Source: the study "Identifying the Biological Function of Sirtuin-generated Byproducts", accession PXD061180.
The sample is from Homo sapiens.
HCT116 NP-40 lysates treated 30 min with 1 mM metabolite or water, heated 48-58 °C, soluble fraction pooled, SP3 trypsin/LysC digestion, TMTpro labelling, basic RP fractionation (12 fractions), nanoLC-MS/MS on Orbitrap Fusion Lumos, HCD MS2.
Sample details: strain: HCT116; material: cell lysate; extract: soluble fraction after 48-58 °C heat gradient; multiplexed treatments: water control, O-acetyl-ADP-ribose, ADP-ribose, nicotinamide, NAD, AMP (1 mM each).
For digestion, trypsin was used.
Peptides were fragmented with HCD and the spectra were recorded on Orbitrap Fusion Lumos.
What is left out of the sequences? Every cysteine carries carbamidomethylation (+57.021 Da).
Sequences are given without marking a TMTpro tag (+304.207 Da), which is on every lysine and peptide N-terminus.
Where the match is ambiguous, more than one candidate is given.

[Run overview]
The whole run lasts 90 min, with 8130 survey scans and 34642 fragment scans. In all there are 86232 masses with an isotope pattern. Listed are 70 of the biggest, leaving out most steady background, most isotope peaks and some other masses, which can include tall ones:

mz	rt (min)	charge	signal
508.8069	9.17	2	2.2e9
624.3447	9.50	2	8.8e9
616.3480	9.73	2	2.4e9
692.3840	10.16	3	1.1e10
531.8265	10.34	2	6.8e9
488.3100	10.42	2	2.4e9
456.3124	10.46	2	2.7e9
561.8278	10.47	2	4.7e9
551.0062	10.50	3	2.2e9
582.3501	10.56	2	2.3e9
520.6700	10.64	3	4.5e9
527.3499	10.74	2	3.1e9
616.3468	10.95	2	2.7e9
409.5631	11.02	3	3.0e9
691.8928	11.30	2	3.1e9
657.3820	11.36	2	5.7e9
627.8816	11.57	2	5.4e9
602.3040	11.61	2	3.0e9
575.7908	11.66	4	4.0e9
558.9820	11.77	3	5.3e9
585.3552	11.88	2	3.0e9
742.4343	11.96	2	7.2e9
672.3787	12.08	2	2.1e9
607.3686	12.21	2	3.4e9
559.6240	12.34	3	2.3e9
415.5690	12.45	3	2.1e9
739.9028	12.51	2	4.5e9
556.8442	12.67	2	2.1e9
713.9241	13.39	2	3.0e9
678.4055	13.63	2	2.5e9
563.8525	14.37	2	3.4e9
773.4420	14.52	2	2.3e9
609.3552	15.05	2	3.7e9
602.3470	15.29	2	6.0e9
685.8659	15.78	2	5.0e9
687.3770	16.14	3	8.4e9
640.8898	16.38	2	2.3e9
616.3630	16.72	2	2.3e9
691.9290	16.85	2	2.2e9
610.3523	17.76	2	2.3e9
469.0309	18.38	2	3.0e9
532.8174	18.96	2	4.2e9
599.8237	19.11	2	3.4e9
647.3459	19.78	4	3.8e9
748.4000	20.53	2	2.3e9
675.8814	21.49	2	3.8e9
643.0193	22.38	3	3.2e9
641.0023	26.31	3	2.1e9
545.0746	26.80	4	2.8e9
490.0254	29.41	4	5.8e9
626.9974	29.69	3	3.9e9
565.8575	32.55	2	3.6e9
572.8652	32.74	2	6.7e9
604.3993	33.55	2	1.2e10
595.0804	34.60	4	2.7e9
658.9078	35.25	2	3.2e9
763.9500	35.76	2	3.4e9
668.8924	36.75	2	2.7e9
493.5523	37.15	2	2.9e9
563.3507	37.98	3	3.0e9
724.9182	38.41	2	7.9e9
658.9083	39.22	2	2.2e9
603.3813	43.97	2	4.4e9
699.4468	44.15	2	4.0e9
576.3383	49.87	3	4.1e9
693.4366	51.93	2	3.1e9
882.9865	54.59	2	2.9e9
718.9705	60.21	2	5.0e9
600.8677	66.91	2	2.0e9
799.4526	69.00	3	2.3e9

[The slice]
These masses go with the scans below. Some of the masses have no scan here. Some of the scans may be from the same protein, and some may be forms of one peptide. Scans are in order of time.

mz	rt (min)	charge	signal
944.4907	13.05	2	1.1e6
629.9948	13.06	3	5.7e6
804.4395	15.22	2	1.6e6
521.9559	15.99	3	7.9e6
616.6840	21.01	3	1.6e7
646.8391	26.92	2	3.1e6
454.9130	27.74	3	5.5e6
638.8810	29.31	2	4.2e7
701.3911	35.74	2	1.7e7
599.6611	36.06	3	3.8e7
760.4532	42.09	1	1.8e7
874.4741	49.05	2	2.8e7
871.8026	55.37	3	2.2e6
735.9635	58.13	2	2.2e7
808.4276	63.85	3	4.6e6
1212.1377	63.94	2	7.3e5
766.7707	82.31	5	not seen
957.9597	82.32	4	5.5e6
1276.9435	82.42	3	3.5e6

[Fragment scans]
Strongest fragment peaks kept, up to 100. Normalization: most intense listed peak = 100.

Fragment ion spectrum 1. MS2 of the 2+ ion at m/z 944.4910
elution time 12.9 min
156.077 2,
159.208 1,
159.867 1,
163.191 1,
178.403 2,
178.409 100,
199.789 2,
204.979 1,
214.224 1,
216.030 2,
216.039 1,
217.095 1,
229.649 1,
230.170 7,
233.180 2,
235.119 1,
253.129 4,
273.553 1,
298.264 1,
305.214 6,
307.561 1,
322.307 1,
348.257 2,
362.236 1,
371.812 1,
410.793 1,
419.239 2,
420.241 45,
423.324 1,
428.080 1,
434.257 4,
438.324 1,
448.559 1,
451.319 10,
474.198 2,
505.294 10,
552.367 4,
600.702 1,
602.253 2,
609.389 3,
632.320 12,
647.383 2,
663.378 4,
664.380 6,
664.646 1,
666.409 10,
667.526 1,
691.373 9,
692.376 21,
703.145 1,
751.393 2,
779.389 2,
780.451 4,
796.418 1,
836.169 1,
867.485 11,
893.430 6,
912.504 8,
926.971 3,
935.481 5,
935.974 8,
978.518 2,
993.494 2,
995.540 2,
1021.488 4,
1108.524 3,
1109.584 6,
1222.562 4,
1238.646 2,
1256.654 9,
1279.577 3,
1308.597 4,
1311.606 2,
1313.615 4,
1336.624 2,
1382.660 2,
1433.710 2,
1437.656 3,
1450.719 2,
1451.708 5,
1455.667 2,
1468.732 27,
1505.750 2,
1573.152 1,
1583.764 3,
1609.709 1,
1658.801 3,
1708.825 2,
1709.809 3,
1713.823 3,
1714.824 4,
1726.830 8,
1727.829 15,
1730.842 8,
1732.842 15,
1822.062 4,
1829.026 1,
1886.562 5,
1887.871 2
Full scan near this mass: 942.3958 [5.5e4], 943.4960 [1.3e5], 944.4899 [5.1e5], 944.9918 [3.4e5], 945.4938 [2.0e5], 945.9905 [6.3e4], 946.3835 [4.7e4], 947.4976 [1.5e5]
Ion assignments: 451.319 = y_1 | 552.367 = y_2 | 609.389 = y_3 | 666.409 = y_4 | 780.451 = y_5 | 867.485 = y_6 | 995.540 = y_7 | 1109.584 = y_8 | 1256.654 = y_9 | 1468.732 = y_11 | 420.241 = b_1 | 632.320 = b_3 | 779.389 = b_4 | 893.430 = b_5 | 1021.488 = b_6 | 1108.524 = b_7 | 1222.562 = b_8 | 1279.577 = b_9 | 1437.656 = b_11 | 978.518 = y_7-NH3 | 1238.646 = y_9-H2O | 1450.719 = y_11-H2O | 1451.708 = y_11-NH3 | 751.393 = a_4 | 993.494 = a_6 | 935.481 = precursor-H2O²⁺ | 935.974 = precursor-NH3²⁺ | 474.198 = internal PDFN | 602.253 = internal PDFNQ | 305.214 = intact tag
Matches:
* DPDFNQSNGGTK (confidence 0.99)
Source protein: Ubiquitin carboxyl-terminal hydrolase 48 (USP48, Q86UV5)

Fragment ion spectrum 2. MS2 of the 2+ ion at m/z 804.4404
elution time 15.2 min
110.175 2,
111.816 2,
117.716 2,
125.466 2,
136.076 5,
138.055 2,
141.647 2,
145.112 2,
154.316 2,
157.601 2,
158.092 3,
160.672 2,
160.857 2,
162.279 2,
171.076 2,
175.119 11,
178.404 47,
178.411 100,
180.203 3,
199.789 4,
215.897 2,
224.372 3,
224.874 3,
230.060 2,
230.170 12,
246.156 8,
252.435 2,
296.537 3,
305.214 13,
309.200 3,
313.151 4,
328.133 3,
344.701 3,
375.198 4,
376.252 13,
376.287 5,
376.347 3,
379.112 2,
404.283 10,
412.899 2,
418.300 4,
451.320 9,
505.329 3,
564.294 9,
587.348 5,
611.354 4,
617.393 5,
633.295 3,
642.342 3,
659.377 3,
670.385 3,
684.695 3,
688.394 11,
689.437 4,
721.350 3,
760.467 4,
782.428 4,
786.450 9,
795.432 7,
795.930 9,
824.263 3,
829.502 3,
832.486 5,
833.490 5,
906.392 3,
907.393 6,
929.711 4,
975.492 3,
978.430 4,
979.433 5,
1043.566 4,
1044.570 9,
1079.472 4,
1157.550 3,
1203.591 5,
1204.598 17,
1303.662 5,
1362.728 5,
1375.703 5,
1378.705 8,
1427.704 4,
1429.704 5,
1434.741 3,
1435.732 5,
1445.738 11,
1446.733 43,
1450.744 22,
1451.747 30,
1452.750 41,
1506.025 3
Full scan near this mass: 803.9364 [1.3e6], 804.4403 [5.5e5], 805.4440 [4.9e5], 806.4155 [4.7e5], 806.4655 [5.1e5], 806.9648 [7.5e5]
Ion assignments: none
Matches: no peptide assigned

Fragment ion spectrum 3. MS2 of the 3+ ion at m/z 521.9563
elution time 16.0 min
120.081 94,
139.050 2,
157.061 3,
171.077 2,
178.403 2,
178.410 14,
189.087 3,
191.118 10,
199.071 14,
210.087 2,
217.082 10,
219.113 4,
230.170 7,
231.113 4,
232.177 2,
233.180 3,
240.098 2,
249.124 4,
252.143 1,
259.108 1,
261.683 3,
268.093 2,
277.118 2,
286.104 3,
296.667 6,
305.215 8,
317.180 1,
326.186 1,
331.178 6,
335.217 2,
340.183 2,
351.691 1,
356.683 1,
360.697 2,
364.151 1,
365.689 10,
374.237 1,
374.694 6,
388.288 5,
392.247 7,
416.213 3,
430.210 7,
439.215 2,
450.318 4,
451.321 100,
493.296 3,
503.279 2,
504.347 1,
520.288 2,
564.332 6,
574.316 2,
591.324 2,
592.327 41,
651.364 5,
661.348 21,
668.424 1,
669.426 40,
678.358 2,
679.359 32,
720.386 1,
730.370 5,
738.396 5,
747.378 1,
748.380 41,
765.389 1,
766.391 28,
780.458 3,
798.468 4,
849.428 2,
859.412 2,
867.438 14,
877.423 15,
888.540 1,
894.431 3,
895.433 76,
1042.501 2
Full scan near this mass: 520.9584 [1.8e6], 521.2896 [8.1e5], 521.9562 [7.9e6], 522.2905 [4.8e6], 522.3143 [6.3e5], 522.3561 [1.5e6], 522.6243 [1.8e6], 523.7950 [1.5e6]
Ion assignments: 451.321 = y_1 | 261.683 = y_2²⁺ | 669.426 = y_3 | 335.217 = y_3²⁺ | 798.468 = y_4 | 392.247 = b_1 | 592.327 = b_3 | 679.359 = b_4 | 766.391 = b_5 | 895.433 = b_6 | 1042.501 = b_7 | 504.347 = y_2-H2O | 780.458 = y_4-H2O | 503.279 = b_2-H2O | 574.316 = b_3-H2O | 661.348 = b_4-H2O | 748.380 = b_5-H2O | 877.423 = b_6-H2O | 493.296 = a_2 | 564.332 = a_3 | 651.364 = a_4 | 738.396 = a_5 | 867.438 = a_6 | 189.087 = internal SE-CO | 191.118 = internal FA-CO | 199.071 = internal SE-H2O | 217.082 = internal SE | 219.113 = internal FA | 249.124 = internal EF-CO | 259.108 = internal EF-H2O | 277.118 = internal EF | 364.151 = internal SEF | 120.081 = imm(F) | 305.215 = intact tag
Matches:
* SEASSEFAK (confidence 0.99)
Source protein: Pre-mRNA-splicing factor ATP-dependent RNA helicase PRP16 (DHX38, Q92620)

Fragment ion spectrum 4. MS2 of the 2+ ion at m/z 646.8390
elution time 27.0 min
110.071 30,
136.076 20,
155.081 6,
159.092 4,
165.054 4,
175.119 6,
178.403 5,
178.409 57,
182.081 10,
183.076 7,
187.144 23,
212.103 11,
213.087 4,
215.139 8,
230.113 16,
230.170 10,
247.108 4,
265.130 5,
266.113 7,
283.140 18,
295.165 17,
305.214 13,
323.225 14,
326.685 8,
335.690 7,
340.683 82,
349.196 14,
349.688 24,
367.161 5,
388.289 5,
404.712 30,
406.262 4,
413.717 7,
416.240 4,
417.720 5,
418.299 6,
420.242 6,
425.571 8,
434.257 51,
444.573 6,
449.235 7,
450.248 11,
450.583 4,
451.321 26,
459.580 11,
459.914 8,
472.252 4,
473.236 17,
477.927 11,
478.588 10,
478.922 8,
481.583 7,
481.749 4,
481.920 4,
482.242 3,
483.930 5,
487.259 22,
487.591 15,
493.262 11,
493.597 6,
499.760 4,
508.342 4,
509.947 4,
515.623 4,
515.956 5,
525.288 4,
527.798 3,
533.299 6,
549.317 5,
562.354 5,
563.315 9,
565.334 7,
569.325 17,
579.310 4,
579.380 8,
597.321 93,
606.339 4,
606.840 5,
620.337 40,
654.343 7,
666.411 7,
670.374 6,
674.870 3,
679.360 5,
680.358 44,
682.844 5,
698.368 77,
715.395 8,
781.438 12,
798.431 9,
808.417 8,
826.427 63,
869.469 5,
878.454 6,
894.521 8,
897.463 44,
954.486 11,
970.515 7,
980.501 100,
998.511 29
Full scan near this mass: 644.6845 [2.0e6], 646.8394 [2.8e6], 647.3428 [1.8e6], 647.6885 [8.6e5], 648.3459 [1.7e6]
Ion assignments: 182.081 = y_1 | 295.165 = y_2 | 434.257 = b_1 | 597.321 = b_2 | 698.368 = b_3 | 826.427 = b_4 | 897.463 = b_5 | 998.511 = b_6 | 449.235 = y_4-H2O | 579.310 = b_2-H2O | 680.358 = b_3-H2O | 808.417 = b_4-H2O | 980.501 = b_6-H2O | 406.262 = a_1 | 569.325 = a_2 | 670.374 = a_3 | 798.431 = a_4 | 869.469 = a_5 | 970.515 = a_6 | 187.144 = internal TI-CO | 212.103 = internal TQ-H2O | 215.139 = internal TI | 230.113 = internal TQ | 136.076 = imm(Y) | 305.214 = intact tag
Matches:
* EYTQATIY (confidence 0.99)
Source protein: Ubiquitin carboxyl-terminal hydrolase 48 (USP48, Q86UV5)

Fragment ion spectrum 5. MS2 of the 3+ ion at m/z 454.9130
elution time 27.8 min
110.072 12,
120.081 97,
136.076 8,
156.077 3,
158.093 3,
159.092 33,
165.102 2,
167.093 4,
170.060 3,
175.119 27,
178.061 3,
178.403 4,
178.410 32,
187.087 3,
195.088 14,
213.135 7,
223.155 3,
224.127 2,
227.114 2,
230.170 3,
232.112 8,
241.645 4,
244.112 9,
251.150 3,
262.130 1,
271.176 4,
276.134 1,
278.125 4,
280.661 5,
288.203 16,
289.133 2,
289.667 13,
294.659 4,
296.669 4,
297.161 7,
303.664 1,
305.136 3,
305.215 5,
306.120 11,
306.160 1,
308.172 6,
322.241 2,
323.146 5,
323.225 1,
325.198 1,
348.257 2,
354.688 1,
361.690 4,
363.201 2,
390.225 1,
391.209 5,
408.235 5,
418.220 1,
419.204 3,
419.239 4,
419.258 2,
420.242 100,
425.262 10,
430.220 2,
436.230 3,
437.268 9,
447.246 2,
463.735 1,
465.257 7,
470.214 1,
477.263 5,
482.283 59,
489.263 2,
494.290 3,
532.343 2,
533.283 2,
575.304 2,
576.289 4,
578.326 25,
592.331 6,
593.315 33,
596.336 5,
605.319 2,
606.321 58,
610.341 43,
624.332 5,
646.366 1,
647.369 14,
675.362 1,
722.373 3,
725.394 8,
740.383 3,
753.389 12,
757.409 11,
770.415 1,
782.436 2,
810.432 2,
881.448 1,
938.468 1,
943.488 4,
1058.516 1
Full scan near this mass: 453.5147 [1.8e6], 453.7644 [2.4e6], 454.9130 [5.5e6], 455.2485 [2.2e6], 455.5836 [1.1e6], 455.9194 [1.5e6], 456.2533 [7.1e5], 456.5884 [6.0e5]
Ion assignments: 175.119 = y_1 | 288.203 = y_2 | 425.262 = y_3 | 213.135 = y_3²⁺ | 482.283 = y_4 | 241.645 = y_4²⁺ | 610.341 = y_5 | 757.409 = y_6 | 943.488 = y_7 | 420.242 = b_1 | 606.321 = b_2 | 753.389 = b_3 | 881.448 = b_4 | 938.468 = b_5 | 158.093 = y_1-NH3 | 271.176 = y_2-NH3 | 408.235 = y_3-NH3 | 465.257 = y_4-NH3 | 593.315 = y_5-NH3 | 297.161 = y_5-NH3²⁺ | 740.383 = y_6-NH3 | 463.735 = y_7-NH3²⁺ | 578.326 = a_2 | 725.394 = a_3 | 167.093 = internal GH-CO | 195.088 = internal GH | 223.155 = internal HL-CO | 251.150 = internal HL | 276.134 = internal FQ | 308.172 = internal GHL | 323.146 = internal QGH | 436.230 = internal QGHL | 470.214 = internal FQGH | 110.072 = imm(H) | 120.081 = imm(F) | 159.092 = imm(W) | 305.215 = intact tag
Matches:
* DWFQGHLR (confidence 0.99)
Source protein: Myogenesis-regulating glycosidase (MYORG, Q6NSJ0)

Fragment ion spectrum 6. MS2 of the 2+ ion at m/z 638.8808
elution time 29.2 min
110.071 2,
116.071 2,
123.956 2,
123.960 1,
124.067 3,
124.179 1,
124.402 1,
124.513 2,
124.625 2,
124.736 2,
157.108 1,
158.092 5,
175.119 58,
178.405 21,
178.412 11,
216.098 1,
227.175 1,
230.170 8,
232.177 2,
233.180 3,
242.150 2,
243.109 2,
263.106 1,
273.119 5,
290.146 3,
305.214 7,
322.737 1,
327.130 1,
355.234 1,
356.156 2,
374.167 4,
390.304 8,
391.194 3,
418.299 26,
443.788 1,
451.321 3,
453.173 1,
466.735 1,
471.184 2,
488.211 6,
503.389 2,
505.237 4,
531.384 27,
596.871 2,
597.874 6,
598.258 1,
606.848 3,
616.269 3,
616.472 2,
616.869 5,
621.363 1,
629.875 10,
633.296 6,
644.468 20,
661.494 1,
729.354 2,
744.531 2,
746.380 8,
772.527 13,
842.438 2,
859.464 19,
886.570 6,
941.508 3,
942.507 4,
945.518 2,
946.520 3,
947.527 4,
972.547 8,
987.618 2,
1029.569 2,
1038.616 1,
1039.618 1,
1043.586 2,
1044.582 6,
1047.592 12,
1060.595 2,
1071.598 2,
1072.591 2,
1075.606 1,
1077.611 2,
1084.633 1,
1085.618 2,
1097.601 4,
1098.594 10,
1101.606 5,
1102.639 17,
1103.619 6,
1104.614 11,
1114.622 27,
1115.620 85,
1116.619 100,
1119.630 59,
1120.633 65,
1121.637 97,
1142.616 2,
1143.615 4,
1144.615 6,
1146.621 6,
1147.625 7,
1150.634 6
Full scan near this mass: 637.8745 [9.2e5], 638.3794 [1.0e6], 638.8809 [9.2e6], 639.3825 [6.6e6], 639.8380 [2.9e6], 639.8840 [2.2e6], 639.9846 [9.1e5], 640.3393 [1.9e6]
Ion assignments: 175.119 = y_1 | 290.146 = y_2 | 391.194 = y_3 | 505.237 = y_4 | 633.296 = y_5 | 746.380 = y_6 | 859.464 = y_7 | 418.299 = b_1 | 531.384 = b_2 | 644.468 = b_3 | 772.527 = b_4 | 886.570 = b_5 | 987.618 = b_6 | 1102.639 = b_7 | 157.108 = y_1-H2O | 158.092 = y_1-NH3 | 273.119 = y_2-NH3 | 374.167 = y_3-NH3 | 488.211 = y_4-NH3 | 616.269 = y_5-NH3 | 729.354 = y_6-NH3 | 842.438 = y_7-NH3 | 1084.633 = b_7-H2O | 1085.618 = b_7-NH3 | 390.304 = a_1 | 503.389 = a_2 | 616.472 = a_3 | 744.531 = a_4 | 629.875 = precursor-H2O²⁺ | 355.234 = internal LLQ | 305.214 = intact tag
Matches:
* LLLQNTDR (confidence 0.99)
Source protein: Inter-alpha-trypsin inhibitor heavy chain H4 (ITIH4, Q3T052, Bos taurus), a common contaminant

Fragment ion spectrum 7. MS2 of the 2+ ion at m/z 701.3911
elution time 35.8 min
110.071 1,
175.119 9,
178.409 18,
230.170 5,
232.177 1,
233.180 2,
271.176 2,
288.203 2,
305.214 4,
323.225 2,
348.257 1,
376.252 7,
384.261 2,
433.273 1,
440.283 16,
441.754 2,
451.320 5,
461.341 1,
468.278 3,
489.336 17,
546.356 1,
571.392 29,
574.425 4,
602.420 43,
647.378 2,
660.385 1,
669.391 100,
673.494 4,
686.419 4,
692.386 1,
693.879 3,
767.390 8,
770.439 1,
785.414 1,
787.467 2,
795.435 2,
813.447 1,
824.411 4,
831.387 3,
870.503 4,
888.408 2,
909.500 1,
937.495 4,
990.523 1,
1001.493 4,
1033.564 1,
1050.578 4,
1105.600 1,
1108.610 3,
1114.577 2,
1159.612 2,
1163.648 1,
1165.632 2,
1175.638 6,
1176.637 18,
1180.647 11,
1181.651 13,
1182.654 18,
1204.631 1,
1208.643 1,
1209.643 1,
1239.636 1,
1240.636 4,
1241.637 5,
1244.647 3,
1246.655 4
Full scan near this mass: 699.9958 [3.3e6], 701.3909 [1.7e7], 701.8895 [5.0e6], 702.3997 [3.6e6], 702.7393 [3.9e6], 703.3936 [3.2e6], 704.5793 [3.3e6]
Ion assignments: 175.119 = y_1 | 288.203 = y_2 | 571.392 = y_5 | 686.419 = y_6 | 787.467 = y_7 | 468.278 = b_1 | 831.387 = b_4 | 888.408 = b_5 | 1001.493 = b_6 | 1114.577 = b_7 | 271.176 = y_2-NH3 | 384.261 = y_3-NH3 | 669.391 = y_6-NH3 | 770.439 = y_7-NH3 | 870.503 = y_8-CH4SO | 767.390 = b_4-CH4SO | 824.411 = b_5-CH4SO | 937.495 = b_6-CH4SO | 1050.578 = b_7-CH4SO | 1209.643 = b_8-H2O | 440.283 = a_1 | 692.386 = precursor-H2O²⁺ | 305.214 = intact tag
Matches:
* YM[+15.9949]TDGILLR (confidence 0.99)
Source protein: Pre-mRNA-splicing factor ATP-dependent RNA helicase PRP16 (DHX38, Q92620)

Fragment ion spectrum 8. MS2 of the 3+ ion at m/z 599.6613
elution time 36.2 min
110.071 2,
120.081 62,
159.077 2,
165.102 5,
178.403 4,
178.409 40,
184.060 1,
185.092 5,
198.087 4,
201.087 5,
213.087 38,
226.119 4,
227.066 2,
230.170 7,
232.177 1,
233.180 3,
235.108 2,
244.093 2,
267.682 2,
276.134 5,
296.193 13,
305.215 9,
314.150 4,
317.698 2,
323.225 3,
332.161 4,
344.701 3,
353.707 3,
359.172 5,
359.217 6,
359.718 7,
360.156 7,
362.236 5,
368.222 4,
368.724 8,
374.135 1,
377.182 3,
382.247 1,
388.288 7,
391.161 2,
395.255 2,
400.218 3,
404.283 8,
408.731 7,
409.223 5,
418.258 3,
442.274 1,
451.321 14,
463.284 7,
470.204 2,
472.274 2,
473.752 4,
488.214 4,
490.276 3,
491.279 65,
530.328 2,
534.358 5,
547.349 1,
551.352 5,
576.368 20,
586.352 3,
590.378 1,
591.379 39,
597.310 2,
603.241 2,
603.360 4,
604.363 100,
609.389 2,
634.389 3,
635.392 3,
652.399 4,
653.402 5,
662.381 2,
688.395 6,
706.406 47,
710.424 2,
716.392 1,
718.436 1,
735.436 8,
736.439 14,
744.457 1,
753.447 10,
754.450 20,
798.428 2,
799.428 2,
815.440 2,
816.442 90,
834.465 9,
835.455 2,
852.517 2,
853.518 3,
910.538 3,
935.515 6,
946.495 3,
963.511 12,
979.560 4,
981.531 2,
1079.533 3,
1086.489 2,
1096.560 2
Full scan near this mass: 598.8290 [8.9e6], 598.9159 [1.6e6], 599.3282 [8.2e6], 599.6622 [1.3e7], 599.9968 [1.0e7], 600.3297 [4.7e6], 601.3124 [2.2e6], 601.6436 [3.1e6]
Ion assignments: 451.321 = y_1 | 534.358 = y_2 | 267.682 = y_2²⁺ | 591.379 = y_3 | 296.193 = y_3²⁺ | 706.406 = y_4 | 353.707 = y_4²⁺ | 834.465 = y_5 | 981.531 = y_6 | 1096.560 = y_7 | 597.310 = y_8²⁺ | 362.236 = b_1 | 491.279 = b_2 | 604.363 = b_3 | 816.442 = b_5 | 963.511 = b_6 | 688.395 = y_4-H2O | 344.701 = y_4-H2O²⁺ | 408.731 = y_5-H2O²⁺ | 409.223 = y_5-NH3²⁺ | 1079.533 = y_7-NH3 | 586.352 = b_3-H2O | 798.428 = b_5-H2O | 463.284 = a_2 | 576.368 = a_3 | 935.515 = a_6 | 185.092 = internal PD-CO | 213.087 = internal PD | 244.093 = internal QD | 276.134 = internal FQ | 360.156 = internal PDF | 391.161 = internal DFQ | 488.214 = internal PDFQ | 603.241 = internal PDFQD | 120.081 = imm(F) | 305.215 = intact tag | 799.428 = b_5-H2O+i
Matches:
* GELPDFQDGT[-18.0106]K (confidence 0.90)
Source protein: AH receptor-interacting protein (AIP, O00170)

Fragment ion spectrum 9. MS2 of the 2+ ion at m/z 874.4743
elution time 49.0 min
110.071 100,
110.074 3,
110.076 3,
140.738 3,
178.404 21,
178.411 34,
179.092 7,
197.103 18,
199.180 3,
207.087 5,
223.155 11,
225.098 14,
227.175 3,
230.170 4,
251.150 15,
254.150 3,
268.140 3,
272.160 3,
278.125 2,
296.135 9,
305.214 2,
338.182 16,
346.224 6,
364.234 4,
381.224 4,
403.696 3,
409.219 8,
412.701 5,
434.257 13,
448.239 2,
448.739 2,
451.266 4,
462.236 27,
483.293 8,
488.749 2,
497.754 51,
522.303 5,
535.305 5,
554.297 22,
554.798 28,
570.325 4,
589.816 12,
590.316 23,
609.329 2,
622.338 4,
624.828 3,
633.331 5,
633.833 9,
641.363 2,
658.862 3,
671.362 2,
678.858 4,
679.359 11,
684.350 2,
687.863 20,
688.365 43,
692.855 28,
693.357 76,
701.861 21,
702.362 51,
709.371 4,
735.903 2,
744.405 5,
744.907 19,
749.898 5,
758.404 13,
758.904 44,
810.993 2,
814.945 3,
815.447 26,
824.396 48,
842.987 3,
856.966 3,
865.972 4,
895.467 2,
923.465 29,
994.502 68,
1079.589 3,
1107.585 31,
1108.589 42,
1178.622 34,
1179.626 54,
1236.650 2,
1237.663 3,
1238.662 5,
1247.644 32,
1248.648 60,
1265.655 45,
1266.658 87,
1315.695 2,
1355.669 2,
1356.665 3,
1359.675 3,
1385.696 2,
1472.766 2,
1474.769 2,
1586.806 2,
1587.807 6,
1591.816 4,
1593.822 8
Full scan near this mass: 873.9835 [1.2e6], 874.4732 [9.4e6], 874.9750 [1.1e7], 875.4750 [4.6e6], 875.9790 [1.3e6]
Ion assignments: 483.293 = y_4 | 570.325 = y_5 | 641.363 = y_6 | 434.257 = b_1 | 535.305 = b_2 | 622.338 = b_3 | 709.371 = b_4 | 824.396 = b_5 | 923.465 = b_6 | 994.502 = b_7 | 1107.585 = b_8 | 1178.622 = b_9 | 1265.655 = b_10 | 701.861 = b_11²⁺ | 758.404 = b_12²⁺ | 814.945 = b_13²⁺ | 554.798 = y_11-H2O²⁺ | 1247.644 = b_10-H2O | 692.855 = b_11-H2O²⁺ | 895.467 = a_6 | 1079.589 = a_8 | 1237.663 = a_10 | 254.150 = internal LAS-H2O | 272.160 = internal LAS | 278.125 = internal ASH-H2O | 296.135 = internal ASH | 338.182 = internal SHI | 364.234 = internal HIL | 409.219 = internal LASH | 451.266 = internal SHIL | 110.071 = imm(H) | 305.214 = intact tag | 1108.589 = b_8+i
Matches:
* ETSSDVALASHILT (confidence 0.99)
Source protein: DNA fragmentation factor subunit alpha (DFFA, O00273)

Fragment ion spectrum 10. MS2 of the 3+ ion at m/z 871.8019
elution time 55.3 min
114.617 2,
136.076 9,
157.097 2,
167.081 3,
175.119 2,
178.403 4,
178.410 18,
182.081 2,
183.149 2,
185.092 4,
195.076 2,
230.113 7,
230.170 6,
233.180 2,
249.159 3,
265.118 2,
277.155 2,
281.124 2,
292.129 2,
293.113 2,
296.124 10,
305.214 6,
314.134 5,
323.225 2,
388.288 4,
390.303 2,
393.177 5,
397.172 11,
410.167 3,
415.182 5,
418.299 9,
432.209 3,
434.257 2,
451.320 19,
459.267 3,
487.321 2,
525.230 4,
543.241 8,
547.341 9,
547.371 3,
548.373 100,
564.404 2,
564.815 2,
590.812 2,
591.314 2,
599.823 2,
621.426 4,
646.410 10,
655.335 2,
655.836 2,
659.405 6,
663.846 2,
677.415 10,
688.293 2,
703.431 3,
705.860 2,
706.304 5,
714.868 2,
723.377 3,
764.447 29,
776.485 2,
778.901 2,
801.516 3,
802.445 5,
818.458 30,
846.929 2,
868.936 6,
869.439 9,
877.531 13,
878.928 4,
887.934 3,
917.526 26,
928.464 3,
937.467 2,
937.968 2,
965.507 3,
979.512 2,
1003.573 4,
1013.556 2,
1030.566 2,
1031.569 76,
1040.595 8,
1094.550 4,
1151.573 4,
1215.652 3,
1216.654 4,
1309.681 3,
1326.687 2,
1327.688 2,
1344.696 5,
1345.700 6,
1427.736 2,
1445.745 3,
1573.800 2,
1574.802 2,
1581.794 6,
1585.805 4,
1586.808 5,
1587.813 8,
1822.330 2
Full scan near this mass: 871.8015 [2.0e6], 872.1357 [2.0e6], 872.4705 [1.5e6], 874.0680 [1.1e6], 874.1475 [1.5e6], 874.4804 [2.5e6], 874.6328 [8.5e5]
Ion assignments: 451.320 = y_1 | 548.373 = y_2 | 677.415 = y_3 | 764.447 = y_4 | 877.531 = y_5 | 1040.595 = y_6 | 418.299 = b_1 | 547.341 = b_2 | 646.410 = b_3 | 703.431 = b_4 | 818.458 = b_5 | 917.526 = b_6 | 1031.569 = b_7 | 1215.652 = b_9 | 1344.696 = b_10 | 1445.745 = b_11 | 1573.800 = b_12 | 659.405 = y_3-H2O | 1013.556 = b_7-H2O | 1326.687 = b_10-H2O | 1427.736 = b_11-H2O | 390.303 = a_1 | 1003.573 = a_7 | 157.097 = internal VG | 167.081 = internal PS-H2O | 185.092 = internal PS | 230.113 = internal TQ | 249.159 = internal YI-CO | 277.155 = internal YI | 292.129 = internal QY | 296.124 = internal PSE-H2O | 314.134 = internal PSE | 393.177 = internal TQY | 415.182 = internal PSET | 543.241 = internal PSETQ | 706.304 = internal PSETQY | 136.076 = imm(Y) | 305.214 = intact tag | 1216.654 = b_9+i | 1327.688 = b_10-H2O+i | 1345.700 = b_10+i | 1574.802 = b_12+i
Matches:
* IEVGDVNPSETQYISEPK (confidence 0.99)
Source protein: Ubiquitin carboxyl-terminal hydrolase 48 (USP48, Q86UV5)

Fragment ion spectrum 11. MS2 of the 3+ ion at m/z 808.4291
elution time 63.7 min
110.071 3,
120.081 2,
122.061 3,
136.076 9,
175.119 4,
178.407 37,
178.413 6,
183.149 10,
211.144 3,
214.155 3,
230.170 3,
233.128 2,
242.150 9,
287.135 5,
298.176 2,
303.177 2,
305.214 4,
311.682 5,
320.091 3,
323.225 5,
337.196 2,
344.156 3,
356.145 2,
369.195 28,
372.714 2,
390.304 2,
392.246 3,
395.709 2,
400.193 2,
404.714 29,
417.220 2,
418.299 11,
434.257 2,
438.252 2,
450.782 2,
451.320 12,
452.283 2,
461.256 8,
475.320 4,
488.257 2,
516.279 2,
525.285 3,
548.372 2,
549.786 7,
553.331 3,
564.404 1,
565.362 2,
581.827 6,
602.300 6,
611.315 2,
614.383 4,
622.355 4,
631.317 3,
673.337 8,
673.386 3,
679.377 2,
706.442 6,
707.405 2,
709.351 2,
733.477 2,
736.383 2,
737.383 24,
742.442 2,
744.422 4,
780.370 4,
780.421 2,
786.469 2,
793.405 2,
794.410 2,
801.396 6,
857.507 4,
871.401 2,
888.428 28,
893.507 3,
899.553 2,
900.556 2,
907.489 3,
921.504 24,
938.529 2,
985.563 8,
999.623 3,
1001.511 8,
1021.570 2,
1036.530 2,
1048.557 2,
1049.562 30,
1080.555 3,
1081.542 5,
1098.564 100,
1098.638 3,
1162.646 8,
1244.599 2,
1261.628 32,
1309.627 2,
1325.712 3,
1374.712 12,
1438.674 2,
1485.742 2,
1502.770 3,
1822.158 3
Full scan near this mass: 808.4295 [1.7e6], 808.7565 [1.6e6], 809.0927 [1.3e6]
Ion assignments: 175.119 = y_1 | 303.177 = y_2 | 417.220 = y_3 | 488.257 = y_4 | 602.300 = y_5 | 673.337 = y_6 | 801.396 = y_7 | 888.428 = y_8 | 1001.511 = y_9 | 1098.564 = y_10 | 549.786 = y_10²⁺ | 1261.628 = y_11 | 631.317 = y_11²⁺ | 1374.712 = y_12 | 1502.770 = y_13 | 418.299 = b_1 | 475.320 = b_2 | 622.355 = b_3 | 737.383 = b_4 | 921.504 = b_6 | 1049.562 = b_7 | 1162.646 = b_8 | 1325.712 = b_9 | 400.193 = y_3-NH3 | 871.401 = y_8-NH3 | 1080.555 = y_10-H2O | 1081.542 = y_10-NH3 | 1244.599 = y_11-NH3 | 1485.742 = y_13-NH3 | 673.386 = b_4-CH4SO | 744.422 = b_5-CH4SO | 857.507 = b_6-CH4SO | 985.563 = b_7-CH4SO | 390.304 = a_1 | 893.507 = a_6 | 1021.570 = a_7 | 183.149 = internal PI-CO | 211.144 = internal PI | 214.155 = internal LQ-CO | 242.150 = internal LQ | 287.135 = internal SQA | 298.176 = internal PIS | 320.091 = internal GM[+15.9949]D | 611.315 = internal PISQAN | 136.076 = imm(Y) | 305.214 = intact tag
Matches:
* IGM[+15.9949]DALQIYPISQANANQR (confidence 0.99)
Source protein: Pre-mRNA-splicing factor ATP-dependent RNA helicase PRP16 (DHX38, Q92620)

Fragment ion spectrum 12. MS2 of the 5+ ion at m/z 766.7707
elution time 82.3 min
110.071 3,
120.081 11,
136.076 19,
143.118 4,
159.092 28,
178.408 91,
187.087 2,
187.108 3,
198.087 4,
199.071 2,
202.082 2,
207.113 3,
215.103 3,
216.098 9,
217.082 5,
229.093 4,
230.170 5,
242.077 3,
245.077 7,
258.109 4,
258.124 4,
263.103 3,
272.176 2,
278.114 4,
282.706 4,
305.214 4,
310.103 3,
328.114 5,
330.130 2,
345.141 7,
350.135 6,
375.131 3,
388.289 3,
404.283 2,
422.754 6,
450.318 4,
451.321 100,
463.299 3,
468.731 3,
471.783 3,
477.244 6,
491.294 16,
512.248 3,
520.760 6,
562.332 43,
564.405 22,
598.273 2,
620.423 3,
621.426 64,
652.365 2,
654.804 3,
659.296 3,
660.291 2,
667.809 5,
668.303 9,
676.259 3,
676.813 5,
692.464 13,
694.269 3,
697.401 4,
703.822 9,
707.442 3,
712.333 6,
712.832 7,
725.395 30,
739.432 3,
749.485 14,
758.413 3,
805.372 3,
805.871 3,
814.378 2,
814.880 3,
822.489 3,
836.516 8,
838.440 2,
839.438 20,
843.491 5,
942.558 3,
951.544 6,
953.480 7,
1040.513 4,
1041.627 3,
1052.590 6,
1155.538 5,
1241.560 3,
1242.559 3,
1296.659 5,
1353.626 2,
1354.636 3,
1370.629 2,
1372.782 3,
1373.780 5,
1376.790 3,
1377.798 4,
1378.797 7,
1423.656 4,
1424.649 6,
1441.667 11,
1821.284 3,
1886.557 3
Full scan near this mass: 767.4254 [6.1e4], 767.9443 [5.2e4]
Ion assignments: 451.321 = y_1 | 564.405 = y_2 | 282.706 = y_2²⁺ | 621.426 = y_3 | 692.464 = y_4 | 749.485 = y_5 | 836.516 = y_6 | 951.544 = y_7 | 1052.590 = y_8 | 1296.659 = y_10 | 491.294 = b_1 | 562.332 = b_2 | 725.395 = b_3 | 839.438 = b_4 | 953.480 = b_5 | 1040.513 = b_6 | 1155.538 = b_7 | 1370.629 = b_10 | 1441.667 = b_11 | 1423.656 = b_11-H2O | 1424.649 = b_11-NH3 | 463.299 = a_1 | 697.401 = a_3 | 187.108 = internal DV-CO | 198.087 = internal SQ-H2O | 199.071 = internal ES-H2O | 202.082 = internal NS | 215.103 = internal DV | 216.098 = internal SQ | 217.082 = internal ES | 229.093 = internal NN | 245.077 = internal DE | 258.109 = internal QE | 258.124 = internal AW | 263.103 = internal FD | 278.114 = internal YN | 330.130 = internal DVD | 345.141 = internal SQE | 350.135 = internal SFD | 120.081 = imm(F) | 136.076 = imm(Y) | 159.092 = imm(W) | 305.214 = intact tag
Matches:
* WAYNNSDGGTAWISQESFDVDETDSGAGLK as its M+1 isotope (confidence 0.99)
Source protein: DNA fragmentation factor subunit alpha (DFFA, O00273)

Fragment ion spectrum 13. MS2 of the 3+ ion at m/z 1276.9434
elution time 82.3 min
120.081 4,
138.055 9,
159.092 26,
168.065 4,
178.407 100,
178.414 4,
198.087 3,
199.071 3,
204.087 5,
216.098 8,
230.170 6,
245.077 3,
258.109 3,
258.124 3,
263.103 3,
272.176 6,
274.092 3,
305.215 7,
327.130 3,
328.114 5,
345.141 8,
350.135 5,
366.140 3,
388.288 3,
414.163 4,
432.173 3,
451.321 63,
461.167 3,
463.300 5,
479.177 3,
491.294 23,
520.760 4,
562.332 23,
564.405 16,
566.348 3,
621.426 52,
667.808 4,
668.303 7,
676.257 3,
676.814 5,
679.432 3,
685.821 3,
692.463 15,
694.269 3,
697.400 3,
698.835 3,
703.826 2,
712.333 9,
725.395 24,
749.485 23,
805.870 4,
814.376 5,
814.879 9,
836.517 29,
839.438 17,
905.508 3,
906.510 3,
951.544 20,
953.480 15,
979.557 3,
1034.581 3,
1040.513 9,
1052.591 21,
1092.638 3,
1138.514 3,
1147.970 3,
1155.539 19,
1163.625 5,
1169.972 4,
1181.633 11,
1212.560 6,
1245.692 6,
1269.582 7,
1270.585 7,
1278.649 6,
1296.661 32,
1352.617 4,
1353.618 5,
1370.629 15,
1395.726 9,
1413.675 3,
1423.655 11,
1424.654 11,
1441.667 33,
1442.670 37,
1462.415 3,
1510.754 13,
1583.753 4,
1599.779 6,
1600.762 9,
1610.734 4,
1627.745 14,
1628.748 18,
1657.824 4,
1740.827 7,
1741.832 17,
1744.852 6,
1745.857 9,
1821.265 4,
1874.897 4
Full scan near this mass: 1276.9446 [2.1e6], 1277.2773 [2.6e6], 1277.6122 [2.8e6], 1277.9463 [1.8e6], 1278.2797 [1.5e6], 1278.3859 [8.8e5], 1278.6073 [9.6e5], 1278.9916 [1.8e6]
Ion assignments: 451.321 = y_1 | 564.405 = y_2 | 621.426 = y_3 | 692.463 = y_4 | 749.485 = y_5 | 836.517 = y_6 | 951.544 = y_7 | 1052.591 = y_8 | 1181.633 = y_9 | 1296.661 = y_10 | 1395.726 = y_11 | 1510.754 = y_12 | 1657.824 = y_13 | 1744.852 = y_14 | 491.294 = b_1 | 562.332 = b_2 | 725.395 = b_3 | 839.438 = b_4 | 953.480 = b_5 | 1040.513 = b_6 | 1155.539 = b_7 | 1212.560 = b_8 | 1269.582 = b_9 | 1370.629 = b_10 | 1441.667 = b_11 | 1627.745 = b_12 | 1740.827 = b_13 | 1034.581 = y_8-H2O | 1163.625 = y_9-H2O | 1278.649 = y_10-H2O | 1138.514 = b_7-NH3 | 1352.617 = b_10-H2O | 1423.655 = b_11-H2O | 1610.734 = b_12-NH3 | 463.300 = a_1 | 697.400 = a_3 | 1413.675 = a_11 | 198.087 = internal SQ-H2O | 216.098 = internal SQ | 245.077 = internal DE | 258.109 = internal QE | 258.124 = internal AW | 263.103 = internal FD | 327.130 = internal SQE-H2O | 345.141 = internal SQE | 350.135 = internal SFD | 432.173 = internal SQES | 479.177 = internal ESFD | 120.081 = imm(F) | 159.092 = imm(W) | 305.215 = intact tag | 1270.585 = b_9+i | 1353.618 = b_10-H2O+i | 1424.654 = b_11-H2O+i | 1442.670 = b_11+i | 1628.748 = b_12+i | 1745.857 = y_14+i
Matches:
* WAYNNSDGGTAWISQESFDVDETDSGAGLK (confidence 0.99)
Source protein: DNA fragmentation factor subunit alpha (DFFA, O00273)

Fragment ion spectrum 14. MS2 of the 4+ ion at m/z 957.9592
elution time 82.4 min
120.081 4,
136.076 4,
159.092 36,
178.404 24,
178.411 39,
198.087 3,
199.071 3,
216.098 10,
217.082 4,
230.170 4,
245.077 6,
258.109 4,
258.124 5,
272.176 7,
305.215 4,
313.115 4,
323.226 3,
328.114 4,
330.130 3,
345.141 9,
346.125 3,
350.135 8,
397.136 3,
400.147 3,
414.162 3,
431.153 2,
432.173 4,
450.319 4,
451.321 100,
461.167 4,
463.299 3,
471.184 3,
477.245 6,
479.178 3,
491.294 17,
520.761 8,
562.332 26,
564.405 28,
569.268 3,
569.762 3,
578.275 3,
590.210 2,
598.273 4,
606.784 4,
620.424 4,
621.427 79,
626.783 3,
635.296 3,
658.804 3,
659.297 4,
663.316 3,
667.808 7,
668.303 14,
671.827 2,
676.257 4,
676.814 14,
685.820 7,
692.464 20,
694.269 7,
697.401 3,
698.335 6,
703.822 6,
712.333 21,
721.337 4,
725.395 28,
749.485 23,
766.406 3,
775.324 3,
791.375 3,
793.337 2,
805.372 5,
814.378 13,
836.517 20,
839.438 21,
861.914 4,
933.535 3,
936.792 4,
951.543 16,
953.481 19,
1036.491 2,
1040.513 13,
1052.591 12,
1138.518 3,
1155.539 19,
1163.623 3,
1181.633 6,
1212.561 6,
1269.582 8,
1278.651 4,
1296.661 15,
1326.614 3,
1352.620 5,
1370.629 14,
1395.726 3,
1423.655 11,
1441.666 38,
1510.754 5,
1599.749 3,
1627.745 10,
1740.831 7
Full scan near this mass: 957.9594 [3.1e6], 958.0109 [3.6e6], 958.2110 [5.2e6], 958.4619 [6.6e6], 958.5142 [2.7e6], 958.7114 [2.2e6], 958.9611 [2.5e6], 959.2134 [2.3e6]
The same neutral mass as scan 13, at another charge and at about the same time. Recurring here: scan 13's y_5, y_6, y_7, y_8, y_9, y_10, y_11 and y_12.
Ion assignments: 451.321 = y_1 | 564.405 = y_2 | 621.427 = y_3 | 692.464 = y_4 | 749.485 = y_5 | 836.517 = y_6 | 951.543 = y_7 | 1052.591 = y_8 | 1181.633 = y_9 | 1296.661 = y_10 | 1395.726 = y_11 | 1510.754 = y_12 | 491.294 = b_1 | 562.332 = b_2 | 725.395 = b_3 | 839.438 = b_4 | 953.481 = b_5 | 1040.513 = b_6 | 1155.539 = b_7 | 1212.561 = b_8 | 1269.582 = b_9 | 1370.629 = b_10 | 1441.666 = b_11 | 1627.745 = b_12 | 1740.831 = b_13 | 933.535 = y_7-H2O | 1163.623 = y_9-H2O | 1278.651 = y_10-H2O | 1036.491 = y_17-NH3²⁺ | 1138.518 = b_7-NH3 | 1352.620 = b_10-H2O | 1423.655 = b_11-H2O | 463.299 = a_1 | 697.401 = a_3 | 1599.749 = a_12 | 198.087 = internal SQ-H2O | 199.071 = internal ES-H2O | 216.098 = internal SQ | 217.082 = internal ES | 245.077 = internal DE | 258.109 = internal QE | 258.124 = internal AW | 328.114 = internal DET-H2O | 330.130 = internal DVD | 345.141 = internal SQE | 346.125 = internal DET | 350.135 = internal SFD | 431.153 = internal NNSD | 432.173 = internal SQES | 479.178 = internal ESFD | 120.081 = imm(F) | 136.076 = imm(Y) | 159.092 = imm(W) | 305.215 = intact tag
Matches:
* WAYNNSDGGTAWISQESFDVDETDSGAGLK (confidence 0.99)
Source protein: DNA fragmentation factor subunit alpha (DFFA, O00273)

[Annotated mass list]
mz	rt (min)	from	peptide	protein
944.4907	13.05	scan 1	DPDFNQSNGGTK	USP48
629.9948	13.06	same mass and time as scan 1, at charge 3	DPDFNQSNGGTK	USP48
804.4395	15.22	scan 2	unassigned	-
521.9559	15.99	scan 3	SEASSEFAK	DHX38
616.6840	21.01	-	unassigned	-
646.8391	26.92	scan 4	EYTQATIY	USP48
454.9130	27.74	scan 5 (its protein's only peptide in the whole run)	DWFQGHLR	MYORG (rests on one peptide)
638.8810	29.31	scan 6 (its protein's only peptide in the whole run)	LLLQNTDR	ITIH4 of Bos taurus, a contaminant (rests on one peptide)
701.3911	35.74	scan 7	YM[+15.9949]TDGILLR	DHX38
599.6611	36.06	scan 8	GELPDFQDGT[-18.0106]K	AIP
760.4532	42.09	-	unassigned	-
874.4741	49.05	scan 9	ETSSDVALASHILT	DFFA
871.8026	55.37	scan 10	IEVGDVNPSETQYISEPK	USP48
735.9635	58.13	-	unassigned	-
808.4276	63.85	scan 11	IGM[+15.9949]DALQIYPISQANANQR	DHX38
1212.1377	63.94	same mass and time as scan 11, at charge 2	IGM[+15.9949]DALQIYPISQANANQR	DHX38
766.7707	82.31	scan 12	WAYNNSDGGTAWISQESFDVDETDSGAGLK as its M+1 isotope	DFFA
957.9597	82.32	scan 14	WAYNNSDGGTAWISQESFDVDETDSGAGLK	DFFA
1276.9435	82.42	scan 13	WAYNNSDGGTAWISQESFDVDETDSGAGLK	DFFA

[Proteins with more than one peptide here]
- Scans 1, 4 and 10: 3 peptides of Ubiquitin carboxyl-terminal hydrolase 48 (USP48, Q86UV5). These scans cover residues 822-839, 858-865 and 904-915 of its 1035 residues.
- Scans 3, 7 and 11: 3 peptides of Pre-mRNA-splicing factor ATP-dependent RNA helicase PRP16 (DHX38, Q92620). These scans cover residues 513-521, 627-635 and 835-853 of its 1227 residues.
- Scans 9, 12, 13 and 14: 2 peptides of DNA fragmentation factor subunit alpha (DFFA, O00273). These scans cover residues 94-123 and 230-243 of its 331 residues.